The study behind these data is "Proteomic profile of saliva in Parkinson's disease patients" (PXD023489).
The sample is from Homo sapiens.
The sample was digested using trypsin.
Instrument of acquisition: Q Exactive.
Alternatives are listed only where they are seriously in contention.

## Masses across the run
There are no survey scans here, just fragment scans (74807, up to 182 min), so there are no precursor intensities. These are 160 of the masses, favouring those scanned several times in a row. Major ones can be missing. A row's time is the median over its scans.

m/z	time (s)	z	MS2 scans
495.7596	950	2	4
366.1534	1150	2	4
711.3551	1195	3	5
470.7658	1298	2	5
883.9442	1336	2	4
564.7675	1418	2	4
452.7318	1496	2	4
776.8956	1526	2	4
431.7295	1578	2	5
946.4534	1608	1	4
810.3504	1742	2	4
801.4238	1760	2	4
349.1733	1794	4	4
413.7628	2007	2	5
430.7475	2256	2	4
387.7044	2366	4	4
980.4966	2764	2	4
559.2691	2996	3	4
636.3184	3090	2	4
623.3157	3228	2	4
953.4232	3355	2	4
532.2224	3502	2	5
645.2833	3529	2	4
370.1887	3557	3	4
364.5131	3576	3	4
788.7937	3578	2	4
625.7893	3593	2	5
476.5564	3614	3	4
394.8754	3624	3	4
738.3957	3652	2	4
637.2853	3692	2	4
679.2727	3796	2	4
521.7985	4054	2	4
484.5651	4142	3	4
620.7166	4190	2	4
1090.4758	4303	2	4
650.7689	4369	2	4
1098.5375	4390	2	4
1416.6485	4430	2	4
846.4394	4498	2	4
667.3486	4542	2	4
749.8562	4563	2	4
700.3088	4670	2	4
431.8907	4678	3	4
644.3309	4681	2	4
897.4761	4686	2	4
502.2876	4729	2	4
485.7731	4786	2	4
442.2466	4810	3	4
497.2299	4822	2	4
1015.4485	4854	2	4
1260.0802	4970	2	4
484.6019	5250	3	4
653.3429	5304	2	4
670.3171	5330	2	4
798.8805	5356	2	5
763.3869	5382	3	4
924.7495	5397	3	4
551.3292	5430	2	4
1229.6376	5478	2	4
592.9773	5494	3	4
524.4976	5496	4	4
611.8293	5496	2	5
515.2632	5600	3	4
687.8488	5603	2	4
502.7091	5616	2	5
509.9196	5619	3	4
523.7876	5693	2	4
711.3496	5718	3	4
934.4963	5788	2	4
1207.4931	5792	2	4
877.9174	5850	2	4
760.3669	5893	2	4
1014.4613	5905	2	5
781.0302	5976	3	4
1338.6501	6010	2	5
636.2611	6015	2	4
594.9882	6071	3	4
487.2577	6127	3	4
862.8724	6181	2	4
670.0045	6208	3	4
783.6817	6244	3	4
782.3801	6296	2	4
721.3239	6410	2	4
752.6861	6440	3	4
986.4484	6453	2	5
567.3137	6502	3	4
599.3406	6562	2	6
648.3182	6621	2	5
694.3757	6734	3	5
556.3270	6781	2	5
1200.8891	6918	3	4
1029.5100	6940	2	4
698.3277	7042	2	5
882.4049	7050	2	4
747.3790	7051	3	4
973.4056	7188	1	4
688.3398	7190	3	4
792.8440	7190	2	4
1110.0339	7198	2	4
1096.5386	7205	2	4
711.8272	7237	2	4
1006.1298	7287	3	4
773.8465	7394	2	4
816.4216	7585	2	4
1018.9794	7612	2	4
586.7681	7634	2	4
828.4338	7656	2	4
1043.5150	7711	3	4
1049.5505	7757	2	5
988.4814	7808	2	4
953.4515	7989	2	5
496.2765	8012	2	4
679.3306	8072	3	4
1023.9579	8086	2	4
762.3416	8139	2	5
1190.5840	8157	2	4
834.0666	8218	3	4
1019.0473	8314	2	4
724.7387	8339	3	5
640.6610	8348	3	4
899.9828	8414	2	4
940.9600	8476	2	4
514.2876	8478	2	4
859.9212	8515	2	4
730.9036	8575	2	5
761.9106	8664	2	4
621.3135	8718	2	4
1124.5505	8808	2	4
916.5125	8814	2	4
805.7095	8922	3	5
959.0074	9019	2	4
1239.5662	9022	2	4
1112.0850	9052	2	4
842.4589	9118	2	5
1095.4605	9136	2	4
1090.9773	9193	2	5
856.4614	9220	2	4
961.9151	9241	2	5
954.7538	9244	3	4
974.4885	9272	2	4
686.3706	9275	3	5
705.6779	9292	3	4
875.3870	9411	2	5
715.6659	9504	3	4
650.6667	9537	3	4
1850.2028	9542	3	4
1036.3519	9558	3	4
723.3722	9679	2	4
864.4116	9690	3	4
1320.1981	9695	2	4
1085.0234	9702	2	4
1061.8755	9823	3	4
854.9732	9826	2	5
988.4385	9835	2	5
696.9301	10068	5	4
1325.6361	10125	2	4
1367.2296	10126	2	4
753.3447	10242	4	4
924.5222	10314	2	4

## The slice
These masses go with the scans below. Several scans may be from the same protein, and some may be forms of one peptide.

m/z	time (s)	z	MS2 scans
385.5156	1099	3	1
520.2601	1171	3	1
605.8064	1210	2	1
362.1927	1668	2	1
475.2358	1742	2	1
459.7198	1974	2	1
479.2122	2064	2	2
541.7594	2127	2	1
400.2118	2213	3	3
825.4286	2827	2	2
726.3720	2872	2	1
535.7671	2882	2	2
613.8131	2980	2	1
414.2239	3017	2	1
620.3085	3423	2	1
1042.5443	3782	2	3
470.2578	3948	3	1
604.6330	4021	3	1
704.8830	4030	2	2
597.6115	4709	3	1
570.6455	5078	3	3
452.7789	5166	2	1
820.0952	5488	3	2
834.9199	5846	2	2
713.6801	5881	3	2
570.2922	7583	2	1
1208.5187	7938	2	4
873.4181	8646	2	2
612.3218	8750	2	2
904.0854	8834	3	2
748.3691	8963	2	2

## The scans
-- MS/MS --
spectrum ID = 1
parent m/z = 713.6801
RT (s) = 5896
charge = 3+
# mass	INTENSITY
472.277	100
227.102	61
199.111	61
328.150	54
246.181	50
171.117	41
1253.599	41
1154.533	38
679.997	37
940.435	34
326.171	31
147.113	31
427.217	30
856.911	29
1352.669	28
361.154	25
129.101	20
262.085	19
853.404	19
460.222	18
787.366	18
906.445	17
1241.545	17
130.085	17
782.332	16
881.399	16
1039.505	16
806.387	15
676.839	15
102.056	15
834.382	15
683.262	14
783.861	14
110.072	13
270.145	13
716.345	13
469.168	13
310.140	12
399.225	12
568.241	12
Proposed peptide: TPEVTC[Carbamidomethyl]VVVDVSHEDPEVK - 99%
Protein: Immunoglobulin gamma-1 heavy chain (P0DOX5) (or a close relative)
Assigned peaks:
102.056 immonium E
110.072 immonium H
129.101 y(1)-H2O+
130.085 y(1)-NH3+
147.113 y(1)+
227.102 int PE
246.181 y(2)+
262.085 int TC[Carbamidomethyl]
310.140 b(3)-H2O+
326.171 int PEV
328.150 b(3)+
361.154 int VTC[Carbamidomethyl]
399.225 a(4)+
427.217 b(4)+
460.222 int VTC[Carbamidomethyl]V
469.168 int SHED
472.277 y(4)+
676.839 y(12)++
679.997 y(18)+++
716.345 y(6)+
787.366 b(7)+
806.387 y(14)++
834.382 b(15)++
853.404 y(7)+
856.911 y(15)++
906.445 y(16)++
940.435 y(8)+
1039.505 y(9)+
1154.533 y(10)+
1253.599 y(11)+
1352.669 y(12)+

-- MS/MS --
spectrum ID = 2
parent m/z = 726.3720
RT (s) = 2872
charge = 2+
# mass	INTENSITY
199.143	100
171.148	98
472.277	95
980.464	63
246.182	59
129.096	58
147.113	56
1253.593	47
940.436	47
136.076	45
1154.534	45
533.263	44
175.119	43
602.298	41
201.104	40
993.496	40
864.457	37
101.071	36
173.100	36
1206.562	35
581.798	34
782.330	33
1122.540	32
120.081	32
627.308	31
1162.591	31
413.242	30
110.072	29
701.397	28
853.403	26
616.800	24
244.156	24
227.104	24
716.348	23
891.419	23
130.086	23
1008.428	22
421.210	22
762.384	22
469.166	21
Against scan 1, this peptide measures about 687.29 Da lighter. Shared peaks include scan 1's y(1)+, y(2)+, y(4)+, y(6)+, y(7)+, y(8)+, y(10)+ and y(11)+.
Proposed peptide: VVVDVSHEDPEVK - 99%
Protein: Immunoglobulin gamma-1 heavy chain (P0DOX5) (or a close relative)
Assigned peaks:
110.072 immonium H
130.086 y(1)-NH3+
147.113 y(1)+
171.148 a(2)+
199.143 b(2)+
227.104 int PE
246.182 y(2)+
413.242 b(4)+
469.166 int SHED
472.277 y(4)+
627.308 y(11)++
716.348 y(6)+
853.403 y(7)+
940.436 y(8)+
980.464 b(9)+
1154.534 y(10)+
1206.562 b(11)+
1253.593 y(11)+

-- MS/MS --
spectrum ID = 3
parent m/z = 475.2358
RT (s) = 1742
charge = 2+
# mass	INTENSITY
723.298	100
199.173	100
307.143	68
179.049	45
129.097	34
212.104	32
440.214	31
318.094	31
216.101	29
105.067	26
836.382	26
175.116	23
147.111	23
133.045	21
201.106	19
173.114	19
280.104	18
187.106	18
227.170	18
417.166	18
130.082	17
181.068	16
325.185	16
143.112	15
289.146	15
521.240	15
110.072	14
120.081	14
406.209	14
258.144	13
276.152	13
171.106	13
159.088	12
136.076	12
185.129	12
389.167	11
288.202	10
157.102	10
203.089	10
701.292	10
Proposed peptide: IISDDVC[Carbamidomethyl]K - 99%
Protein: Transmembrane protease serine 11A (TMPRSS11A, Q6ZMR5)
Assigned peaks:
147.111 y(1)+
307.143 y(2)+
318.094 int SDD
406.209 y(3)+
521.240 y(4)+
723.298 y(6)+
836.382 y(7)+

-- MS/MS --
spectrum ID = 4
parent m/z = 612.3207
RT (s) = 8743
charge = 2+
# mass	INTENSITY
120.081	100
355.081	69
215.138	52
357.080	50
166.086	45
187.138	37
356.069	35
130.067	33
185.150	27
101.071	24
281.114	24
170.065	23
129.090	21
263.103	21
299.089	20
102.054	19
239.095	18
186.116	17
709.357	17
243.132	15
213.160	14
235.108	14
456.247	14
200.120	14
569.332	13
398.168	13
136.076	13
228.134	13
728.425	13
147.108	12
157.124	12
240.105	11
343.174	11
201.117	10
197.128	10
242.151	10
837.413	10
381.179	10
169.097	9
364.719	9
Proposed peptide: IVENIQVFDF - 99%
Protein: Aldo-keto reductase family 1 member B10 (AKR1B10, O60218) (or a close relative)
Assigned peaks:
101.071 immonium Q
102.054 immonium E
120.081 immonium F
166.086 y(1)+
213.160 b(2)+
263.103 y(2)-H2O+
281.114 y(2)+
456.247 b(4)+
569.332 b(5)+

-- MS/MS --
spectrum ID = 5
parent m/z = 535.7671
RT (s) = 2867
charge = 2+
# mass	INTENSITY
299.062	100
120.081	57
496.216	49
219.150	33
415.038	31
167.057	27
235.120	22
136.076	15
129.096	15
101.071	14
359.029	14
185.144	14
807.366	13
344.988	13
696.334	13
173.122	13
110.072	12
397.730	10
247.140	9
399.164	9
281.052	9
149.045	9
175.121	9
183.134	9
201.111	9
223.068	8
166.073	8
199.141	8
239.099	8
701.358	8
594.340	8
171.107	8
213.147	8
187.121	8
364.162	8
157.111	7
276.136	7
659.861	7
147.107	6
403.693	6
Proposed peptide: VFQSLPHEN - 98%
Protein: Cystatin-B (CSTB, P04080)
Assigned peaks:
101.071 immonium Q
110.072 immonium H
120.081 immonium F
219.150 a(2)+
247.140 b(2)+
364.162 int PHE
399.164 y(3)+
403.693 y(7)-H2O++
496.216 y(4)+
696.334 y(6)+
807.366 y(7)-NH3+

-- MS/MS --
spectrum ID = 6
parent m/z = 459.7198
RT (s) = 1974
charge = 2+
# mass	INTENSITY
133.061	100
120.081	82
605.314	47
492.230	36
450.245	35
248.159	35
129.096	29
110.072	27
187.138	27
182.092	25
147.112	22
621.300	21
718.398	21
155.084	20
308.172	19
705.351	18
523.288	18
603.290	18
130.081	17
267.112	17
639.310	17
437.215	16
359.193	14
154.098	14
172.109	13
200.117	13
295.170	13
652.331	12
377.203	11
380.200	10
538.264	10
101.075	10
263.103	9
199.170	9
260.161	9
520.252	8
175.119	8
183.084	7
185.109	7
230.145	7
Proposed peptide: HEFQETK - 90%
Protein: Cilia- and flagella-associated protein 157 (CFAP157, Q5JU67)
Assigned peaks:
110.072 immonium H
120.081 immonium F
147.112 y(1)+
248.159 y(2)+
267.112 b(2)+
359.193 y(3)-H2O+
377.203 y(3)+
652.331 y(5)+

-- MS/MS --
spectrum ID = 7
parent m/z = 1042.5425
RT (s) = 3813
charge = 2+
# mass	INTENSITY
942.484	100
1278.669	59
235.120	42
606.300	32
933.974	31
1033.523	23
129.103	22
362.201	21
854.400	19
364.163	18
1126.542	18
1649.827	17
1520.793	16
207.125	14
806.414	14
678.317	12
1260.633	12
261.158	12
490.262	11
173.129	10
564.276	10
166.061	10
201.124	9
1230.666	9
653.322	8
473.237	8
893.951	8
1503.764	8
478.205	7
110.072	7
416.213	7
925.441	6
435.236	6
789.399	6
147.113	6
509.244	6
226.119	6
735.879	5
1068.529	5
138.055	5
Proposed peptide: SLPHENKPLTLSNYQTNK - 99%
Protein: Cystatin-B (CSTB, P04080)
Assigned peaks:
110.072 immonium H
129.103 y(1)-H2O+
147.113 y(1)+
173.129 a(2)+
201.124 b(2)+
207.125 int PH-CO
235.120 int PH
261.158 y(2)+
362.201 y(3)+
364.163 int PHE
416.213 int TLSN
435.236 b(4)+
473.237 y(4)-NH3+
478.205 int PHEN
490.262 y(4)+
509.244 int HENK
564.276 b(5)+
606.300 int PHENK
653.322 y(5)+
678.317 b(6)+
789.399 b(7)-NH3+
806.414 b(7)+
854.400 y(7)+
893.951 y(15)++
933.974 y(16)-NH3++
942.484 y(16)++
1033.523 p-H2O++
1068.529 y(9)+
1230.666 b(11)+
1278.669 y(11)+
1503.764 y(13)-NH3+
1520.793 y(13)+
1649.827 y(14)+

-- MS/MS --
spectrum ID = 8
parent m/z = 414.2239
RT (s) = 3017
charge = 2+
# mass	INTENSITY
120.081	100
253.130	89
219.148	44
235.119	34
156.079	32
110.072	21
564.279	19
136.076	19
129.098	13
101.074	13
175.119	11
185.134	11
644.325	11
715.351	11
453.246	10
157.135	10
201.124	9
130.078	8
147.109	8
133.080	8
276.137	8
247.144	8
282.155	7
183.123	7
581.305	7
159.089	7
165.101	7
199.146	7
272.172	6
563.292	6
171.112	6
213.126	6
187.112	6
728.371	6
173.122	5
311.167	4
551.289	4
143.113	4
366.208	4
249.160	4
Against scan 5, the neutral mass is about 243.09 Da lighter. Recurring here: that scan's b(2)+. Moved by the same mass: scan 5's y(3)+ to 156.079 (y(1)+ here), y(4)+ to 253.130 (y(2)+ here), y(6)+ to 453.246 (y(4)+ here).
Proposed peptide: VFQSLPH - 99%
Protein: Cystatin-B (CSTB, P04080)
Assigned peaks:
110.072 immonium H
120.081 immonium F
156.079 y(1)+
201.124 int SL
219.148 a(2)+
235.119 y(2)-H2O+
247.144 b(2)+
253.130 y(2)+
276.137 int FQ
282.155 y(5)-H2O++
453.246 y(4)+
563.292 y(5)-H2O+
564.279 y(5)-NH3+
581.305 y(5)+
728.371 y(6)+

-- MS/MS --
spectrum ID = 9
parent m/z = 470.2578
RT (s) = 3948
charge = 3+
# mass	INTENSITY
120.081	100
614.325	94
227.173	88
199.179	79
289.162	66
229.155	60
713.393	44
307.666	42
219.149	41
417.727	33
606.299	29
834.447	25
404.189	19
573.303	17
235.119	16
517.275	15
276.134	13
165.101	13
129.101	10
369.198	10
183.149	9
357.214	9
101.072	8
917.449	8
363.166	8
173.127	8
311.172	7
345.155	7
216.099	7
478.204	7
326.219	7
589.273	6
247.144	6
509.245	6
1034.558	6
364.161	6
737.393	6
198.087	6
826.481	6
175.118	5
Relative to scan 5, the neutral mass is about 338.23 Da heavier. Shared peaks include that scan's b(2)+. Moved by the same mass: scan 5's y(3)+ to 737.393 (y(6)+ here), y(4)+ to 834.447 (y(7)+ here), y(6)+ to 1034.558 (y(9)+ here).
Proposed peptide: VFQSLPHENKPL - 85%; or another sequence or form - 15%
Protein: Cystatin-B (CSTB, P04080)
Assigned peaks:
101.072 immonium Q
120.081 immonium F
219.149 a(2)+
229.155 y(2)+
247.144 b(2)+
345.155 int FQS-H2O
363.166 int FQS
364.161 int PHE
369.198 y(6)++
417.727 y(7)++
478.204 int PHEN
509.245 int HENK
573.303 y(10)-NH3++
606.299 int PHENK
737.393 y(6)+
834.447 y(7)+
1034.558 y(9)+

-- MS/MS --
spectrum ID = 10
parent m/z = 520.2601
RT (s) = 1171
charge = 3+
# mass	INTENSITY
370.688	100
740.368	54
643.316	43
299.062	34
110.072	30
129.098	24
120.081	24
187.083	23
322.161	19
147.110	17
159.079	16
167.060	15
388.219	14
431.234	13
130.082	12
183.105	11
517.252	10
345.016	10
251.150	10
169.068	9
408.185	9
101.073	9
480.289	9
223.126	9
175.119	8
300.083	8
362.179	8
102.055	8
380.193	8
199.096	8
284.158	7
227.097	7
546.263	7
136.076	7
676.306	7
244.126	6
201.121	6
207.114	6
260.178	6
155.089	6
Proposed peptide: HLEHPEQQDGQLK - 90%
Protein: Involucrin (IVL, P07476)
Assigned peaks:
102.055 immonium E
110.072 immonium H
147.110 y(1)+
251.150 b(2)+
362.179 b(3)-H2O+
380.193 b(3)+
517.252 b(4)+

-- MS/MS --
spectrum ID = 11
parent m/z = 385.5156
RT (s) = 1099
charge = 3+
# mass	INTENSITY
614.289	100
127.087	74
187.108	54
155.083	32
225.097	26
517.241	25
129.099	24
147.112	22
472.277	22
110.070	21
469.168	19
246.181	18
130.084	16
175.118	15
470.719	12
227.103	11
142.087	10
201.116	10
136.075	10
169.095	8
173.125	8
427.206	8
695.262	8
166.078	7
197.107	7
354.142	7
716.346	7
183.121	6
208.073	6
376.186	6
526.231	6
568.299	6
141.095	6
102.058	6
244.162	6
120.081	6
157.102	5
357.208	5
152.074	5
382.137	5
Against scan 2, the neutral mass is about 297.20 Da lighter. Shared peaks include that scan's y(1)+, y(2)+, y(4)+ and y(6)+.
Proposed peptide: DVSHEDPEVK - 99%
Protein: Immunoglobulin gamma-1 heavy chain (P0DOX5) (or a close relative)
Assigned peaks:
110.070 immonium H
130.084 y(1)-NH3+
147.112 y(1)+
187.108 a(2)+
246.181 y(2)+
354.142 int SHE
382.137 int HED
427.206 y(7)++
469.168 int SHED
470.719 y(8)++
472.277 y(4)+
716.346 y(6)+

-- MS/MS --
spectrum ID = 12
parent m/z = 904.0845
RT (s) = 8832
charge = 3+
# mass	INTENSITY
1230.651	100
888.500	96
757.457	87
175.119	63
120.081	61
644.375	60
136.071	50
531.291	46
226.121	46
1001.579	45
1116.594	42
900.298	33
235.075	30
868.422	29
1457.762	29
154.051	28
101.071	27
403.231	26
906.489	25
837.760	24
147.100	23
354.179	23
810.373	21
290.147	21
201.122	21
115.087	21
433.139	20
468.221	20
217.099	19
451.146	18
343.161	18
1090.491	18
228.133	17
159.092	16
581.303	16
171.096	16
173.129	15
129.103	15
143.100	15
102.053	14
Proposed peptide: SM[Oxidation]SENGYDPQQNLNDLMLLQLDR - 99%
Protein: Azurocidin (AZU1, P20160)
Assigned peaks:
101.071 immonium Q
175.119 y(1)+
226.121 int PQ
228.133 int NL
235.075 b(2)+
290.147 y(2)+
343.161 int LND
354.179 int PQQ
403.231 y(3)+
433.139 b(4)-H2O+
451.146 b(4)+
468.221 int PQQN
531.291 y(4)+
581.303 int PQQNL
644.375 y(5)+
757.457 y(6)+
888.500 y(7)+
900.298 b(8)+
1001.579 y(8)+
1116.594 y(9)+
1230.651 y(10)+
1457.762 y(12)+

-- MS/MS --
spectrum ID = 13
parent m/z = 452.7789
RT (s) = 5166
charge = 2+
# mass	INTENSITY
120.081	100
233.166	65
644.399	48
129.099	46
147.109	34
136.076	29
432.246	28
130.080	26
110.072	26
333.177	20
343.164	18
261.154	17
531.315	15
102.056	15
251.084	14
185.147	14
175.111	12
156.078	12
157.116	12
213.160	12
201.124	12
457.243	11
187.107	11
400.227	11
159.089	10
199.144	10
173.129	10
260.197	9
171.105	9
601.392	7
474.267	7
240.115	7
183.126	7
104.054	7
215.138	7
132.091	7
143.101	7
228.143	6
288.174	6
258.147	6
Proposed peptide: FILVVGEK - 99%
Protein: Threonine--tRNA ligase 1, cytoplasmic (TARS1, P26639) (or a close relative)
Assigned peaks:
102.056 immonium E
120.081 immonium F
233.166 a(2)+
258.147 y(2)-H2O+
333.177 y(3)+
432.246 y(4)+
531.315 y(5)+
644.399 y(6)+

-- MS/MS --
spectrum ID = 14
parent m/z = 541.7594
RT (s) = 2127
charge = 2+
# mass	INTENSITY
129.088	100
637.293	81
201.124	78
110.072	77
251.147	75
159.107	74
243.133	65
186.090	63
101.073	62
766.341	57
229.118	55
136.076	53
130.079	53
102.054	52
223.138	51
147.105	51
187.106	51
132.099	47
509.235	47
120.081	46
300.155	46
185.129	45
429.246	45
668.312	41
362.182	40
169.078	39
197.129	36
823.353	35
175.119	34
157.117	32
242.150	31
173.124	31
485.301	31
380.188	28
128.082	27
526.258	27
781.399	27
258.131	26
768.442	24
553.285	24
Proposed peptide: HLEEQEGQL - 99%
Protein: Involucrin (IVL, P07476)
Assigned peaks:
102.054 immonium E
110.072 immonium H
132.099 y(1)+
242.150 y(2)-H2O+
243.133 y(2)-NH3+
251.147 b(2)+
300.155 y(3)-NH3+
362.182 b(3)-H2O+
380.188 b(3)+
509.235 b(4)+
637.293 b(5)+
766.341 b(6)+
823.353 b(7)+

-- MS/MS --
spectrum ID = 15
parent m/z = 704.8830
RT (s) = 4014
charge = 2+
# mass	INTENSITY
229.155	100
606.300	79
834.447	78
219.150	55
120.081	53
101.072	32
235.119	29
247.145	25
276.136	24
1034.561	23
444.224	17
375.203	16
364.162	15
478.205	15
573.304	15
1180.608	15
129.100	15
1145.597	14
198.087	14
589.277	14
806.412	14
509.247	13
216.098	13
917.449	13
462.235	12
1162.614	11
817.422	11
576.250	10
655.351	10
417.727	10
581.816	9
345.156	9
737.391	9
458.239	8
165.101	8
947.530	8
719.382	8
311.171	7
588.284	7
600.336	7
Same neutral mass as scan 9, at another charge. Recurring here: scan 9's b(2)+, y(2)+, y(6)+, y(7)+, y(7)++ and y(9)+.
Proposed peptide: VFQSLPHENKPL - 99%
Protein: Cystatin-B (CSTB, P04080)
Assigned peaks:
101.072 immonium Q
120.081 immonium F
198.087 int QS-H2O
216.098 int QS
219.150 a(2)+
229.155 y(2)+
235.119 int PH
247.145 b(2)+
276.136 int FQ
364.162 int PHE
375.203 b(3)+
417.727 y(7)++
444.224 b(4)-H2O+
462.235 b(4)+
478.205 int PHEN
509.247 int HENK
573.304 y(10)-NH3++
581.816 y(10)++
600.336 y(5)+
606.300 int PHENK
655.351 y(11)++
719.382 y(6)-H2O+
737.391 y(6)+
817.422 y(7)-NH3+
834.447 y(7)+
947.530 y(8)+
1034.561 y(9)+
1145.597 y(10)-NH3+
1162.614 y(10)+
1180.608 b(10)+

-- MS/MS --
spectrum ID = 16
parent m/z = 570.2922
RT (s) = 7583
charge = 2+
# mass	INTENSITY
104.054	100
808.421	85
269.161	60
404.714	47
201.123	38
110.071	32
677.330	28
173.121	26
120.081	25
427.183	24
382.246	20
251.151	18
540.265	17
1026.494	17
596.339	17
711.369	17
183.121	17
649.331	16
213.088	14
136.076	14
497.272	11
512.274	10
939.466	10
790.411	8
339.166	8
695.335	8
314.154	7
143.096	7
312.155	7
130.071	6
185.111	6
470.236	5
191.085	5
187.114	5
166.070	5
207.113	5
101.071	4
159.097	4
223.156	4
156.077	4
Proposed peptide: ISMPDVDLHL - 99%
Protein: Neuroblast differentiation-associated protein AHNAK (AHNAK, Q09666)
Assigned peaks:
104.054 immonium M
110.071 immonium H
201.123 b(2)+
213.088 int PD
251.151 y(2)-H2O+
269.161 y(2)+
312.155 int PDV
314.154 b(3)-H2O+
382.246 y(3)+
404.714 y(7)++
427.183 int PDVD
470.236 y(8)++
497.272 y(4)+
540.265 int PDVDL
596.339 y(5)+
677.330 int PDVDLH
711.369 y(6)+
790.411 y(7)-H2O+
808.421 y(7)+
939.466 y(8)+
1026.494 y(9)+

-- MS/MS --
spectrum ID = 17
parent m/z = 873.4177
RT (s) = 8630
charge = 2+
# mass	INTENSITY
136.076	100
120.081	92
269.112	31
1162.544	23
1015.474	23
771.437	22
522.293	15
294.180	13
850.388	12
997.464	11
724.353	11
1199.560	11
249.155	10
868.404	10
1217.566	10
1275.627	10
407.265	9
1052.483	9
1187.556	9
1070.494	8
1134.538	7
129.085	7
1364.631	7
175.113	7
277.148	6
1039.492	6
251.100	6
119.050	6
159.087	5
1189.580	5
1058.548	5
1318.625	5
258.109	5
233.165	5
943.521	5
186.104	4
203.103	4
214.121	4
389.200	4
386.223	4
Proposed peptide: TTPPVLDSDGSFFLYS - 90%
Protein: Immunoglobulin gamma-1 heavy chain (P0DOX5) (or a close relative)
Assigned peaks:
120.081 immonium F
136.076 immonium Y
203.103 b(2)+
251.100 y(2)-H2O+
269.112 y(2)+
294.180 int PPV
407.265 int PPVL
522.293 int PPVLD
1052.483 b(11)-H2O+
1070.494 b(11)+
1199.560 b(12)-H2O+
1217.566 b(12)+
1364.631 b(13)+

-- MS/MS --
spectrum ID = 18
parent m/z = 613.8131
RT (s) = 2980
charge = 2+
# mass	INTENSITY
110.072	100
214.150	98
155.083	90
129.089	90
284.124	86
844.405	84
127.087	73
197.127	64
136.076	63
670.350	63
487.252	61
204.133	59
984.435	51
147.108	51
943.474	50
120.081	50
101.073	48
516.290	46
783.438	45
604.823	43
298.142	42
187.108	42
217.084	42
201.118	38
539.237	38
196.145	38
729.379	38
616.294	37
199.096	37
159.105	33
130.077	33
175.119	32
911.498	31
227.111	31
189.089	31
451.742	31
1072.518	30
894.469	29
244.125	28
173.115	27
Proposed peptide: VPDVSLEGPEGK - 90%
Protein: Neuroblast differentiation-associated protein AHNAK (AHNAK, Q09666)
Assigned peaks:
187.108 y(2)-NH3+
197.127 b(2)+
204.133 y(2)+
487.252 y(5)+
604.823 p-H2O++
616.294 y(6)+
729.379 y(7)+
894.469 b(9)+

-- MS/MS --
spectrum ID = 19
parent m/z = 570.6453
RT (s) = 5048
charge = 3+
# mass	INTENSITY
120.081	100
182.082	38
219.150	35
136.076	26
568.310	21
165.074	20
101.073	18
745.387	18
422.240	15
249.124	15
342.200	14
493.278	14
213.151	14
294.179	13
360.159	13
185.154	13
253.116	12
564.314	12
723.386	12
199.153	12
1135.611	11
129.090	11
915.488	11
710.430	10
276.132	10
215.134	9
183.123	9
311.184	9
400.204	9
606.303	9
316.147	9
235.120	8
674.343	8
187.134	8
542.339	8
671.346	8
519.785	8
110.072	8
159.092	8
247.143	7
Compared with scan 9, this peptide measures about 301.16 Da heavier. Recurring here: scan 9's b(2)+. Moved by the same mass, divided by the ion's charge: that scan's y(6)++ to 519.785 (y(9)++ here), y(7)+ to 1135.611 (y(10)+ here), y(7)++ to 568.310 (y(10)++ here).
Proposed peptide: VFQSLPHENKPLTLS - 60%; or another sequence or form - 40%
Protein: Cystatin-B (CSTB, P04080), if the peptide is right
Assigned peaks:
110.072 immonium H
120.081 immonium F
219.150 a(2)+
247.143 b(2)+
519.785 y(9)++
568.310 y(10)++
606.303 int PHENK
723.386 y(13)-H2O++
1135.611 y(10)+

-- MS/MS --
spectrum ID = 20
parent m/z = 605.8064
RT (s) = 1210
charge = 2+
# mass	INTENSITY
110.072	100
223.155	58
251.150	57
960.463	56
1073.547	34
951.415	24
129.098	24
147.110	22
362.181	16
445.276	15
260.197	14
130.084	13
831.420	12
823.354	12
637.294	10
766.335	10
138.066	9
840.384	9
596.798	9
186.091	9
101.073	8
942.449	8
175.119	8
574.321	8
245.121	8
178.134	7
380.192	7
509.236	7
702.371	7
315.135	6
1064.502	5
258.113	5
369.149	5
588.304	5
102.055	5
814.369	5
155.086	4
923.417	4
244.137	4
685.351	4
Compared with scan 14, the neutral mass is about 128.09 Da heavier. The peaks in common include that scan's b(2)+, b(3)+, b(4)+, b(5)+, b(6)+ and b(7)+. Shifted by that mass: scan 14's y(1)+ to 260.197 (y(2)+ here).
Proposed peptide: HLEEQEGQLK - 99%
Protein: Involucrin (IVL, P07476)
Assigned peaks:
102.055 immonium E
110.072 immonium H
130.084 y(1)-NH3+
147.110 y(1)+
223.155 a(2)+
251.150 b(2)+
260.197 y(2)+
362.181 b(3)-H2O+
380.192 b(3)+
445.276 y(4)+
509.236 b(4)+
574.321 y(5)+
596.798 p-H2O++
637.294 b(5)+
685.351 y(6)-NH3+
702.371 y(6)+
766.335 b(6)+
823.354 b(7)+
831.420 y(7)+
923.417 a(8)+
942.449 y(8)-H2O+
951.415 b(8)+
960.463 y(8)+
1064.502 b(9)+
1073.547 y(9)+

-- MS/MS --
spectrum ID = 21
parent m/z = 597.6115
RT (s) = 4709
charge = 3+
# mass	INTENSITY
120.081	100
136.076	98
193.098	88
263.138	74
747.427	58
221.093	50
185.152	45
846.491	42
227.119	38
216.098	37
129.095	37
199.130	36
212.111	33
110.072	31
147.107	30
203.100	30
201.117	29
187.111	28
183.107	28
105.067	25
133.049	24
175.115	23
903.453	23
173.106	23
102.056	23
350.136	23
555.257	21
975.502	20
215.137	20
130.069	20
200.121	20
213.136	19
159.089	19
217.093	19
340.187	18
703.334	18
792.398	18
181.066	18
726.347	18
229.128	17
Proposed peptide: THTC[Carbamidomethyl]PPC[Carbamidomethyl]PAPELLGGPS - 35%; or another sequence or form - 65%
Protein: Immunoglobulin gamma-1 heavy chain (P0DOX5) (or a close relative), if the peptide is right
Assigned peaks:
102.056 immonium E
110.072 immonium H
203.100 y(2)+

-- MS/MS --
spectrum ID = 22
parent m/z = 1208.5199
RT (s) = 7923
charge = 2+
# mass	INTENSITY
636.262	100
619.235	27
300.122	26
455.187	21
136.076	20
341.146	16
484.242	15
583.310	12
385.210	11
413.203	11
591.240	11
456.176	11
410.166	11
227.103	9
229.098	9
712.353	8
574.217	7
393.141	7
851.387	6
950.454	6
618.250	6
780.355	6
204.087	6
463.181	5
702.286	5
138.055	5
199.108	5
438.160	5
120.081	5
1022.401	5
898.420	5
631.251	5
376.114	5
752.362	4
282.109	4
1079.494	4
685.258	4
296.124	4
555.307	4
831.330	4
Proposed peptide: GFYPSDIAVEWESNGQPENNY - 90%
Protein: Immunoglobulin gamma-1 heavy chain (P0DOX5) (or a close relative)
Assigned peaks:
120.081 immonium F
136.076 immonium Y
199.108 int PE-CO
227.103 int PE
296.124 y(2)+
341.146 int PEN
393.141 y(3)-NH3+
410.166 y(3)+
413.203 int PSDI
455.187 int PENN
463.181 int YPSD
618.250 y(5)-H2O+
619.235 y(5)-NH3+
636.262 y(5)+
752.362 a(7)+
780.355 b(7)+
851.387 b(8)+
950.454 b(9)+
1022.401 y(9)+
1079.494 b(10)+

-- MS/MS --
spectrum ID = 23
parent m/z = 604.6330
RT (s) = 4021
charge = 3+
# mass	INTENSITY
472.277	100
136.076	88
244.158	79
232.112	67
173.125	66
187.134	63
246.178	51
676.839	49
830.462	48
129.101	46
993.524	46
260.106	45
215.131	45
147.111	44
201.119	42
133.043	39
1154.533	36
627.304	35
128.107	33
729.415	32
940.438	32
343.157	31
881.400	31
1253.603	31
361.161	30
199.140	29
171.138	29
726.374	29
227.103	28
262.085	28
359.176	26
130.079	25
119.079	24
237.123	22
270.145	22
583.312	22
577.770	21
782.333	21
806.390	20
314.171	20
Compared with scan 1, the neutral mass is about 327.14 Da lighter. The peaks in common include scan 1's y(1)+, y(4)+, y(8)+, y(10)+, y(11)+, y(12)++ and y(14)++.
Proposed peptide: VTC[Carbamidomethyl]VVVDVSHEDPEVK - 99%
Protein: Immunoglobulin gamma-1 heavy chain (P0DOX5) (or a close relative)
Assigned peaks:
129.101 y(1)-H2O+
133.043 immonium C(cam)
147.111 y(1)+
314.171 int VVD
359.176 int C[Carbamidomethyl]VV
472.277 y(4)+
577.770 y(10)++
627.304 y(11)++
676.839 y(12)++
726.374 y(13)++
806.390 y(14)++
940.438 y(8)+
1154.533 y(10)+
1253.603 y(11)+

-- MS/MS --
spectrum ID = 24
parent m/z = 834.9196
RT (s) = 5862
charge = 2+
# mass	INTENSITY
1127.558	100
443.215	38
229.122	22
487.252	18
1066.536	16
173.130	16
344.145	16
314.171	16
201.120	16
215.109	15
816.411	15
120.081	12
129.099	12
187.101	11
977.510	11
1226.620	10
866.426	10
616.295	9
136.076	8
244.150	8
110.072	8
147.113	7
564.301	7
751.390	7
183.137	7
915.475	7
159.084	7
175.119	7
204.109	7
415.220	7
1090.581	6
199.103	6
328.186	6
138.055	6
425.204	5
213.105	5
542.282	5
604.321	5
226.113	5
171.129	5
Proposed peptide: VDVEVPDVSLEGPEGK - 99%
Protein: Neuroblast differentiation-associated protein AHNAK (AHNAK, Q09666)
Assigned peaks:
147.113 y(1)+
314.171 b(3)+
328.186 int VEV
344.145 int DVE
415.220 a(4)+
425.204 b(4)-H2O+
443.215 b(4)+
487.252 y(5)+
542.282 b(5)+
616.295 y(6)+
816.411 y(8)+
915.475 y(9)+
1127.558 y(11)+
1226.620 y(12)+

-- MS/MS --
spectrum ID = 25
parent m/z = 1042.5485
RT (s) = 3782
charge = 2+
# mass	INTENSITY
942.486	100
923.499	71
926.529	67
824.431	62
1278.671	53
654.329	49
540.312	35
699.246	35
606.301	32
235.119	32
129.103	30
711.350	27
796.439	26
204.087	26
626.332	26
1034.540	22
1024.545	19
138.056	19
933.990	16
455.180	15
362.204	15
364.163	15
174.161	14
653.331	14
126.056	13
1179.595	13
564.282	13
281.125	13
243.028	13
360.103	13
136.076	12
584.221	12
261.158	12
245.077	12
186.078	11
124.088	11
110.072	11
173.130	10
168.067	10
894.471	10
The same precursor as scan 7. Shared peaks include scan 7's b(5)+, y(2)+, y(3)+, y(5)+, y(11)+ and y(16)++.
Proposed peptide: SLPHENKPLTLSNYQTNK - 80%; or another sequence or form - 20%
Protein: Cystatin-B (CSTB, P04080), if the peptide is right
Assigned peaks:
110.072 immonium H
129.103 y(1)-H2O+
136.076 immonium Y
173.130 a(2)+
261.158 y(2)+
362.204 y(3)+
364.163 int PHE
564.282 b(5)+
606.301 int PHENK
653.331 y(5)+
942.486 y(16)++
1278.671 y(11)+

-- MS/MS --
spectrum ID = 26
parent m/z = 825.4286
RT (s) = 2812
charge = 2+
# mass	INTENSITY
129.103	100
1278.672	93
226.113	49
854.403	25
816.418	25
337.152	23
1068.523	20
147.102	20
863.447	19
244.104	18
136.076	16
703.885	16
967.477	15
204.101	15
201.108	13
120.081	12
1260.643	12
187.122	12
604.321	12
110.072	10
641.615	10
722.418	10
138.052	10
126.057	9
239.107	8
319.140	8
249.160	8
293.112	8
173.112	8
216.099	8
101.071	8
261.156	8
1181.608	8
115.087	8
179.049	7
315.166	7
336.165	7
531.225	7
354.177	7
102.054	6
Relative to scan 7, this peptide measures about 434.23 Da lighter. Shared peaks include scan 7's y(2)+, y(7)+, y(9)+ and y(11)+.
Proposed peptide: ENKPLTLSNYQTNK - 99%
Protein: Cystatin-B (CSTB, P04080)
Assigned peaks:
101.071 immonium Q
102.054 a(1)+
129.103 y(1)-H2O+
136.076 immonium Y
216.099 a(2)+
261.156 y(2)+
315.166 int LSN
354.177 b(3)-H2O+
703.885 y(12)++
816.418 p-H2O++
854.403 y(7)+
967.477 y(8)+
1068.523 y(9)+
1181.608 y(10)+
1260.643 y(11)-H2O+
1278.672 y(11)+

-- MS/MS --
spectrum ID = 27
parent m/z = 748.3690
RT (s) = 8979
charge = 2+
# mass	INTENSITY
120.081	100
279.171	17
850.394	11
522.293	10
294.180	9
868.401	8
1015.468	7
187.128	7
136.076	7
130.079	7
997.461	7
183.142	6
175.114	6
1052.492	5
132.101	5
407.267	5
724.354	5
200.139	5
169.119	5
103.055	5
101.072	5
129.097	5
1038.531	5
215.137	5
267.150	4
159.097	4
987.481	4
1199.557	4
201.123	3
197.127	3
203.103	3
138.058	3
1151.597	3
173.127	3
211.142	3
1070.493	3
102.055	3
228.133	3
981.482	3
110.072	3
Proposed peptide: TTPPVLDSDGSFFL - 80%; or another sequence or form - 20%
Protein: Immunoglobulin gamma-1 heavy chain (P0DOX5) (or a close relative), if the peptide is right
Assigned peaks:
120.081 immonium F
132.101 y(1)+
197.127 int PV
203.103 b(2)+
279.171 y(2)+
294.180 int PPV
407.267 int PPVL
522.293 int PPVLD
1052.492 b(11)-H2O+
1070.493 b(11)+
1199.557 b(12)-H2O+

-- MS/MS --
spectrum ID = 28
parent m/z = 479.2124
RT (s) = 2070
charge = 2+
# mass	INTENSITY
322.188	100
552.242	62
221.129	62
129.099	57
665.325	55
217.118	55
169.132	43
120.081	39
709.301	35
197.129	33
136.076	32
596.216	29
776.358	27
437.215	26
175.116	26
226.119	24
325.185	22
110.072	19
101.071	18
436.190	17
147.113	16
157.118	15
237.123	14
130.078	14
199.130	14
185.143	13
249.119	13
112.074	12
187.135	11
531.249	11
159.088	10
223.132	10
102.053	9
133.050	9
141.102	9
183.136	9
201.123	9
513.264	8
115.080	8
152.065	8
Proposed peptide: TFMEMNGK - 80%; or another sequence or form - 20%
Protein: Serine/threonine-protein phosphatase 2A 56 kDa regulatory subunit beta isoform (PPP2R5B, Q15173), if the peptide is right
Assigned peaks:
102.053 immonium E
120.081 immonium F
147.113 y(1)+
221.129 a(2)+
249.119 b(2)+
709.301 y(6)+

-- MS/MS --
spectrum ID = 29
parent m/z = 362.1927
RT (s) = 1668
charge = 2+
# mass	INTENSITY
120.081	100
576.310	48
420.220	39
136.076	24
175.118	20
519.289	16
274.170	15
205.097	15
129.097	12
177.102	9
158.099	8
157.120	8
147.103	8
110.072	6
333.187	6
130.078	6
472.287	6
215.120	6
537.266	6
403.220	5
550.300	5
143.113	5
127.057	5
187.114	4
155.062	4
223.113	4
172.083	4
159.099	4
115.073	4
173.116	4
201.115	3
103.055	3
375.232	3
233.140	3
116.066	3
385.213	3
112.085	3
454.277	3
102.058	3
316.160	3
Proposed peptide: FGVSTGR - 99%
Protein: Neuroblast differentiation-associated protein AHNAK (AHNAK, Q09666)
Assigned peaks:
112.085 immonium R-NH3
120.081 immonium F
175.118 y(1)+
177.102 a(2)+
205.097 b(2)+
316.160 y(3)-NH3+
333.187 y(3)+
420.220 y(4)+
519.289 y(5)+
576.310 y(6)+

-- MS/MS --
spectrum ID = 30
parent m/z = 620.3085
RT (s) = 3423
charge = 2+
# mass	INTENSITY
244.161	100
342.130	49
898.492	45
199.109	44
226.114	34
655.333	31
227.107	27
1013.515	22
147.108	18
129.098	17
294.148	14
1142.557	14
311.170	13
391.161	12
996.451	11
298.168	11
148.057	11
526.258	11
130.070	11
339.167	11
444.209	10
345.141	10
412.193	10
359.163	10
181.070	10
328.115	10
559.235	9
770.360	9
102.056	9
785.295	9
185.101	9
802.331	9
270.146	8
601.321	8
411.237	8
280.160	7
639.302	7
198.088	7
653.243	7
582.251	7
Proposed peptide: PEDPSLLEDPK - 99%
Protein: Aldo-keto reductase family 1 member B10 (AKR1B10, O60218) (or a close relative)
Assigned peaks:
102.056 immonium E
199.109 a(2)+
342.130 b(3)+
601.321 y(5)+
639.302 b(6)+
655.333 int PSLLED
898.492 y(8)+
996.451 b(9)+
1013.515 y(9)+
1142.557 y(10)+

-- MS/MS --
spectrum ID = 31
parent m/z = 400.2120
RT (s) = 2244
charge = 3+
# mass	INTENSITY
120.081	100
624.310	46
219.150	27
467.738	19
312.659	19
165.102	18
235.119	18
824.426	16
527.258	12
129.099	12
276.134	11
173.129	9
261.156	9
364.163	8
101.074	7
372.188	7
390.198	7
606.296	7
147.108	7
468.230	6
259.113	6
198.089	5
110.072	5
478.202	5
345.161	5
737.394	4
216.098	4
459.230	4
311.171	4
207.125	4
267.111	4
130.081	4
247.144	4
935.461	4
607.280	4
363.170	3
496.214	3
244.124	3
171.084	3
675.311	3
Relative to scan 5, this peptide measures about 128.09 Da heavier. The peaks in common include that scan's b(2)+. Shifted by that mass: scan 5's y(3)+ to 527.258 (y(4)+ here), y(4)+ to 624.310 (y(5)+ here), y(6)+ to 824.426 (y(7)+ here).
Proposed peptide: VFQSLPHENK - 99%
Protein: Cystatin-B (CSTB, P04080)
Assigned peaks:
110.072 immonium H
120.081 immonium F
198.089 int QS-H2O
207.125 int PH-CO
216.098 int QS
219.150 a(2)+
235.119 int PH
247.144 b(2)+
261.156 y(2)+
267.111 int HE
276.134 int FQ
312.659 y(5)++
364.163 int PHE
372.188 y(3)-H2O+
390.198 y(3)+
467.738 y(8)-H2O++
468.230 y(8)-NH3++
478.202 int PHEN
527.258 y(4)+
606.296 y(5)-H2O+
607.280 y(5)-NH3+
624.310 y(5)+
737.394 y(6)+
824.426 y(7)+
935.461 y(8)-NH3+

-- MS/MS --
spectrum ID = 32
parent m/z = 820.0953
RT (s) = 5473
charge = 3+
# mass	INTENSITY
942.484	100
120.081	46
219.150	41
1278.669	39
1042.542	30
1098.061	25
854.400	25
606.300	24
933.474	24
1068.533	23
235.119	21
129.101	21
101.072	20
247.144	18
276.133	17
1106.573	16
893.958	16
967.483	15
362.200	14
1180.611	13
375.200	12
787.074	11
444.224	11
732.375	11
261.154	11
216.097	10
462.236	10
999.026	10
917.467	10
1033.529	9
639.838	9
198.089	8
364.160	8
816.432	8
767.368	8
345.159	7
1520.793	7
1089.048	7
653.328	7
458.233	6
Against scan 7, the neutral mass is about 374.19 Da heavier. The peaks in common include that scan's y(3)+, y(5)+, y(7)+, y(9)+, y(11)+, y(13)+, y(15)++ and y(16)++. Moved by the same mass: scan 7's b(7)+ to 1180.611 (b(10)+ here).
Proposed peptide: VFQSLPHENKPLTLSNYQTNK - 99%
Protein: Cystatin-B (CSTB, P04080)
Assigned peaks:
101.072 immonium Q
120.081 immonium F
129.101 y(1)-H2O+
198.089 int QS-H2O
216.097 int QS
219.150 a(2)+
235.119 int PH
247.144 b(2)+
261.154 y(2)+
276.133 int FQ
362.200 y(3)+
364.160 int PHE
375.200 b(3)+
444.224 b(4)-H2O+
462.236 b(4)+
606.300 int PHENK
639.838 y(11)++
653.328 y(5)+
767.368 y(6)+
787.074 y(20)+++
854.400 y(7)+
893.958 y(15)++
933.474 y(16)-H2O++
942.484 y(16)++
967.483 y(8)+
999.026 y(17)++
1033.529 y(18)-H2O++
1042.542 y(18)++
1068.533 y(9)+
1098.061 y(19)-NH3++
1106.573 y(19)++
1180.611 b(10)+
1278.669 y(11)+
1520.793 y(13)+

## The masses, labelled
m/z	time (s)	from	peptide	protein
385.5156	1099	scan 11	DVSHEDPEVK	Immunoglobulin gamma-1 heavy chain (P0DOX5) (or a close relative)
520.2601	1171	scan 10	HLEHPEQQDGQLK	IVL
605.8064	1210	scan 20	HLEEQEGQLK	IVL
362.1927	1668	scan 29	FGVSTGR	AHNAK
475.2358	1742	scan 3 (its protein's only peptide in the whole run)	IISDDVC[Carbamidomethyl]K	TMPRSS11A (rests on one peptide)
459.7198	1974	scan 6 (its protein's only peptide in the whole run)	HEFQETK	CFAP157 (rests on one peptide)
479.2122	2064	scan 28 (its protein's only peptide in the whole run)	TFMEMNGK (uncertain)	PPP2R5B, if the peptide is right (rests on one peptide)
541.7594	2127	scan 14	HLEEQEGQL	IVL
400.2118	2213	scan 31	VFQSLPHENK	CSTB
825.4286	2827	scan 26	ENKPLTLSNYQTNK	CSTB
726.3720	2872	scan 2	VVVDVSHEDPEVK	Immunoglobulin gamma-1 heavy chain (P0DOX5) (or a close relative)
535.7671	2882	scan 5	VFQSLPHEN	CSTB
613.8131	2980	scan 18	VPDVSLEGPEGK	AHNAK
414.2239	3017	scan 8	VFQSLPH	CSTB
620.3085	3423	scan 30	PEDPSLLEDPK	AKR1B10 (or a close relative)
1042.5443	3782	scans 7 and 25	SLPHENKPLTLSNYQTNK	CSTB
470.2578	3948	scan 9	VFQSLPHENKPL	CSTB
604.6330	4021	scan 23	VTC[Carbamidomethyl]VVVDVSHEDPEVK	Immunoglobulin gamma-1 heavy chain (P0DOX5) (or a close relative)
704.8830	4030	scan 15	VFQSLPHENKPL	CSTB
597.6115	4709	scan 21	THTC[Carbamidomethyl]PPC[Carbamidomethyl]PAPELLGGPS (only a guess)	Immunoglobulin gamma-1 heavy chain (P0DOX5) (or a close relative), if the peptide is right
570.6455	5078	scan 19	VFQSLPHENKPLTLS (uncertain)	CSTB, if the peptide is right
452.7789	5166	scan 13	FILVVGEK	TARS1 (or a close relative)
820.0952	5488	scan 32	VFQSLPHENKPLTLSNYQTNK	CSTB
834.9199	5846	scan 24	VDVEVPDVSLEGPEGK	AHNAK
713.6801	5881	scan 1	TPEVTC[Carbamidomethyl]VVVDVSHEDPEVK	Immunoglobulin gamma-1 heavy chain (P0DOX5) (or a close relative)
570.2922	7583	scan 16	ISMPDVDLHL	AHNAK
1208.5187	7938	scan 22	GFYPSDIAVEWESNGQPENNY	Immunoglobulin gamma-1 heavy chain (P0DOX5) (or a close relative)
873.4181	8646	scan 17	TTPPVLDSDGSFFLYS	Immunoglobulin gamma-1 heavy chain (P0DOX5) (or a close relative)
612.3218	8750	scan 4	IVENIQVFDF	AKR1B10 (or a close relative)
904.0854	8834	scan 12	SM[Oxidation]SENGYDPQQNLNDLMLLQLDR	AZU1
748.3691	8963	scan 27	TTPPVLDSDGSFFL (uncertain)	Immunoglobulin gamma-1 heavy chain (P0DOX5) (or a close relative), if the peptide is right

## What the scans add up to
- Scans 1, 2, 11, 17, 22 and 23: 6 peptides of Immunoglobulin gamma-1 heavy chain (P0DOX5). These scans cover residues 258-276, 373-393 and 395-410 of its 449 residues. Each could also come from a close relative. Scans 21 and 27 may belong here too.
- Scans 4 and 30: 2 peptides of Aldo-keto reductase family 1 member B10 (AKR1B10, O60218). These scans cover residues 223-233 and 270-279 of its 316 residues. Each could also come from a close relative.
- Scans 5, 7, 8, 9, 15, 26, 31 and 32: 7 peptides of Cystatin-B (CSTB, P04080). These scans cover residues 69-89 of its 98 residues. Scans 19 and 25 may belong here too.
- Scans 10, 14 and 20: 3 peptides of Involucrin (IVL, P07476). These scans cover residues 432-441 and 509-521 of its 585 residues.
- Scans 16, 18, 24 and 29: 4 peptides of Neuroblast differentiation-associated protein AHNAK (AHNAK, Q09666). These scans cover residues 314-320, 818-827 and 1290-1305 of its 5890 residues.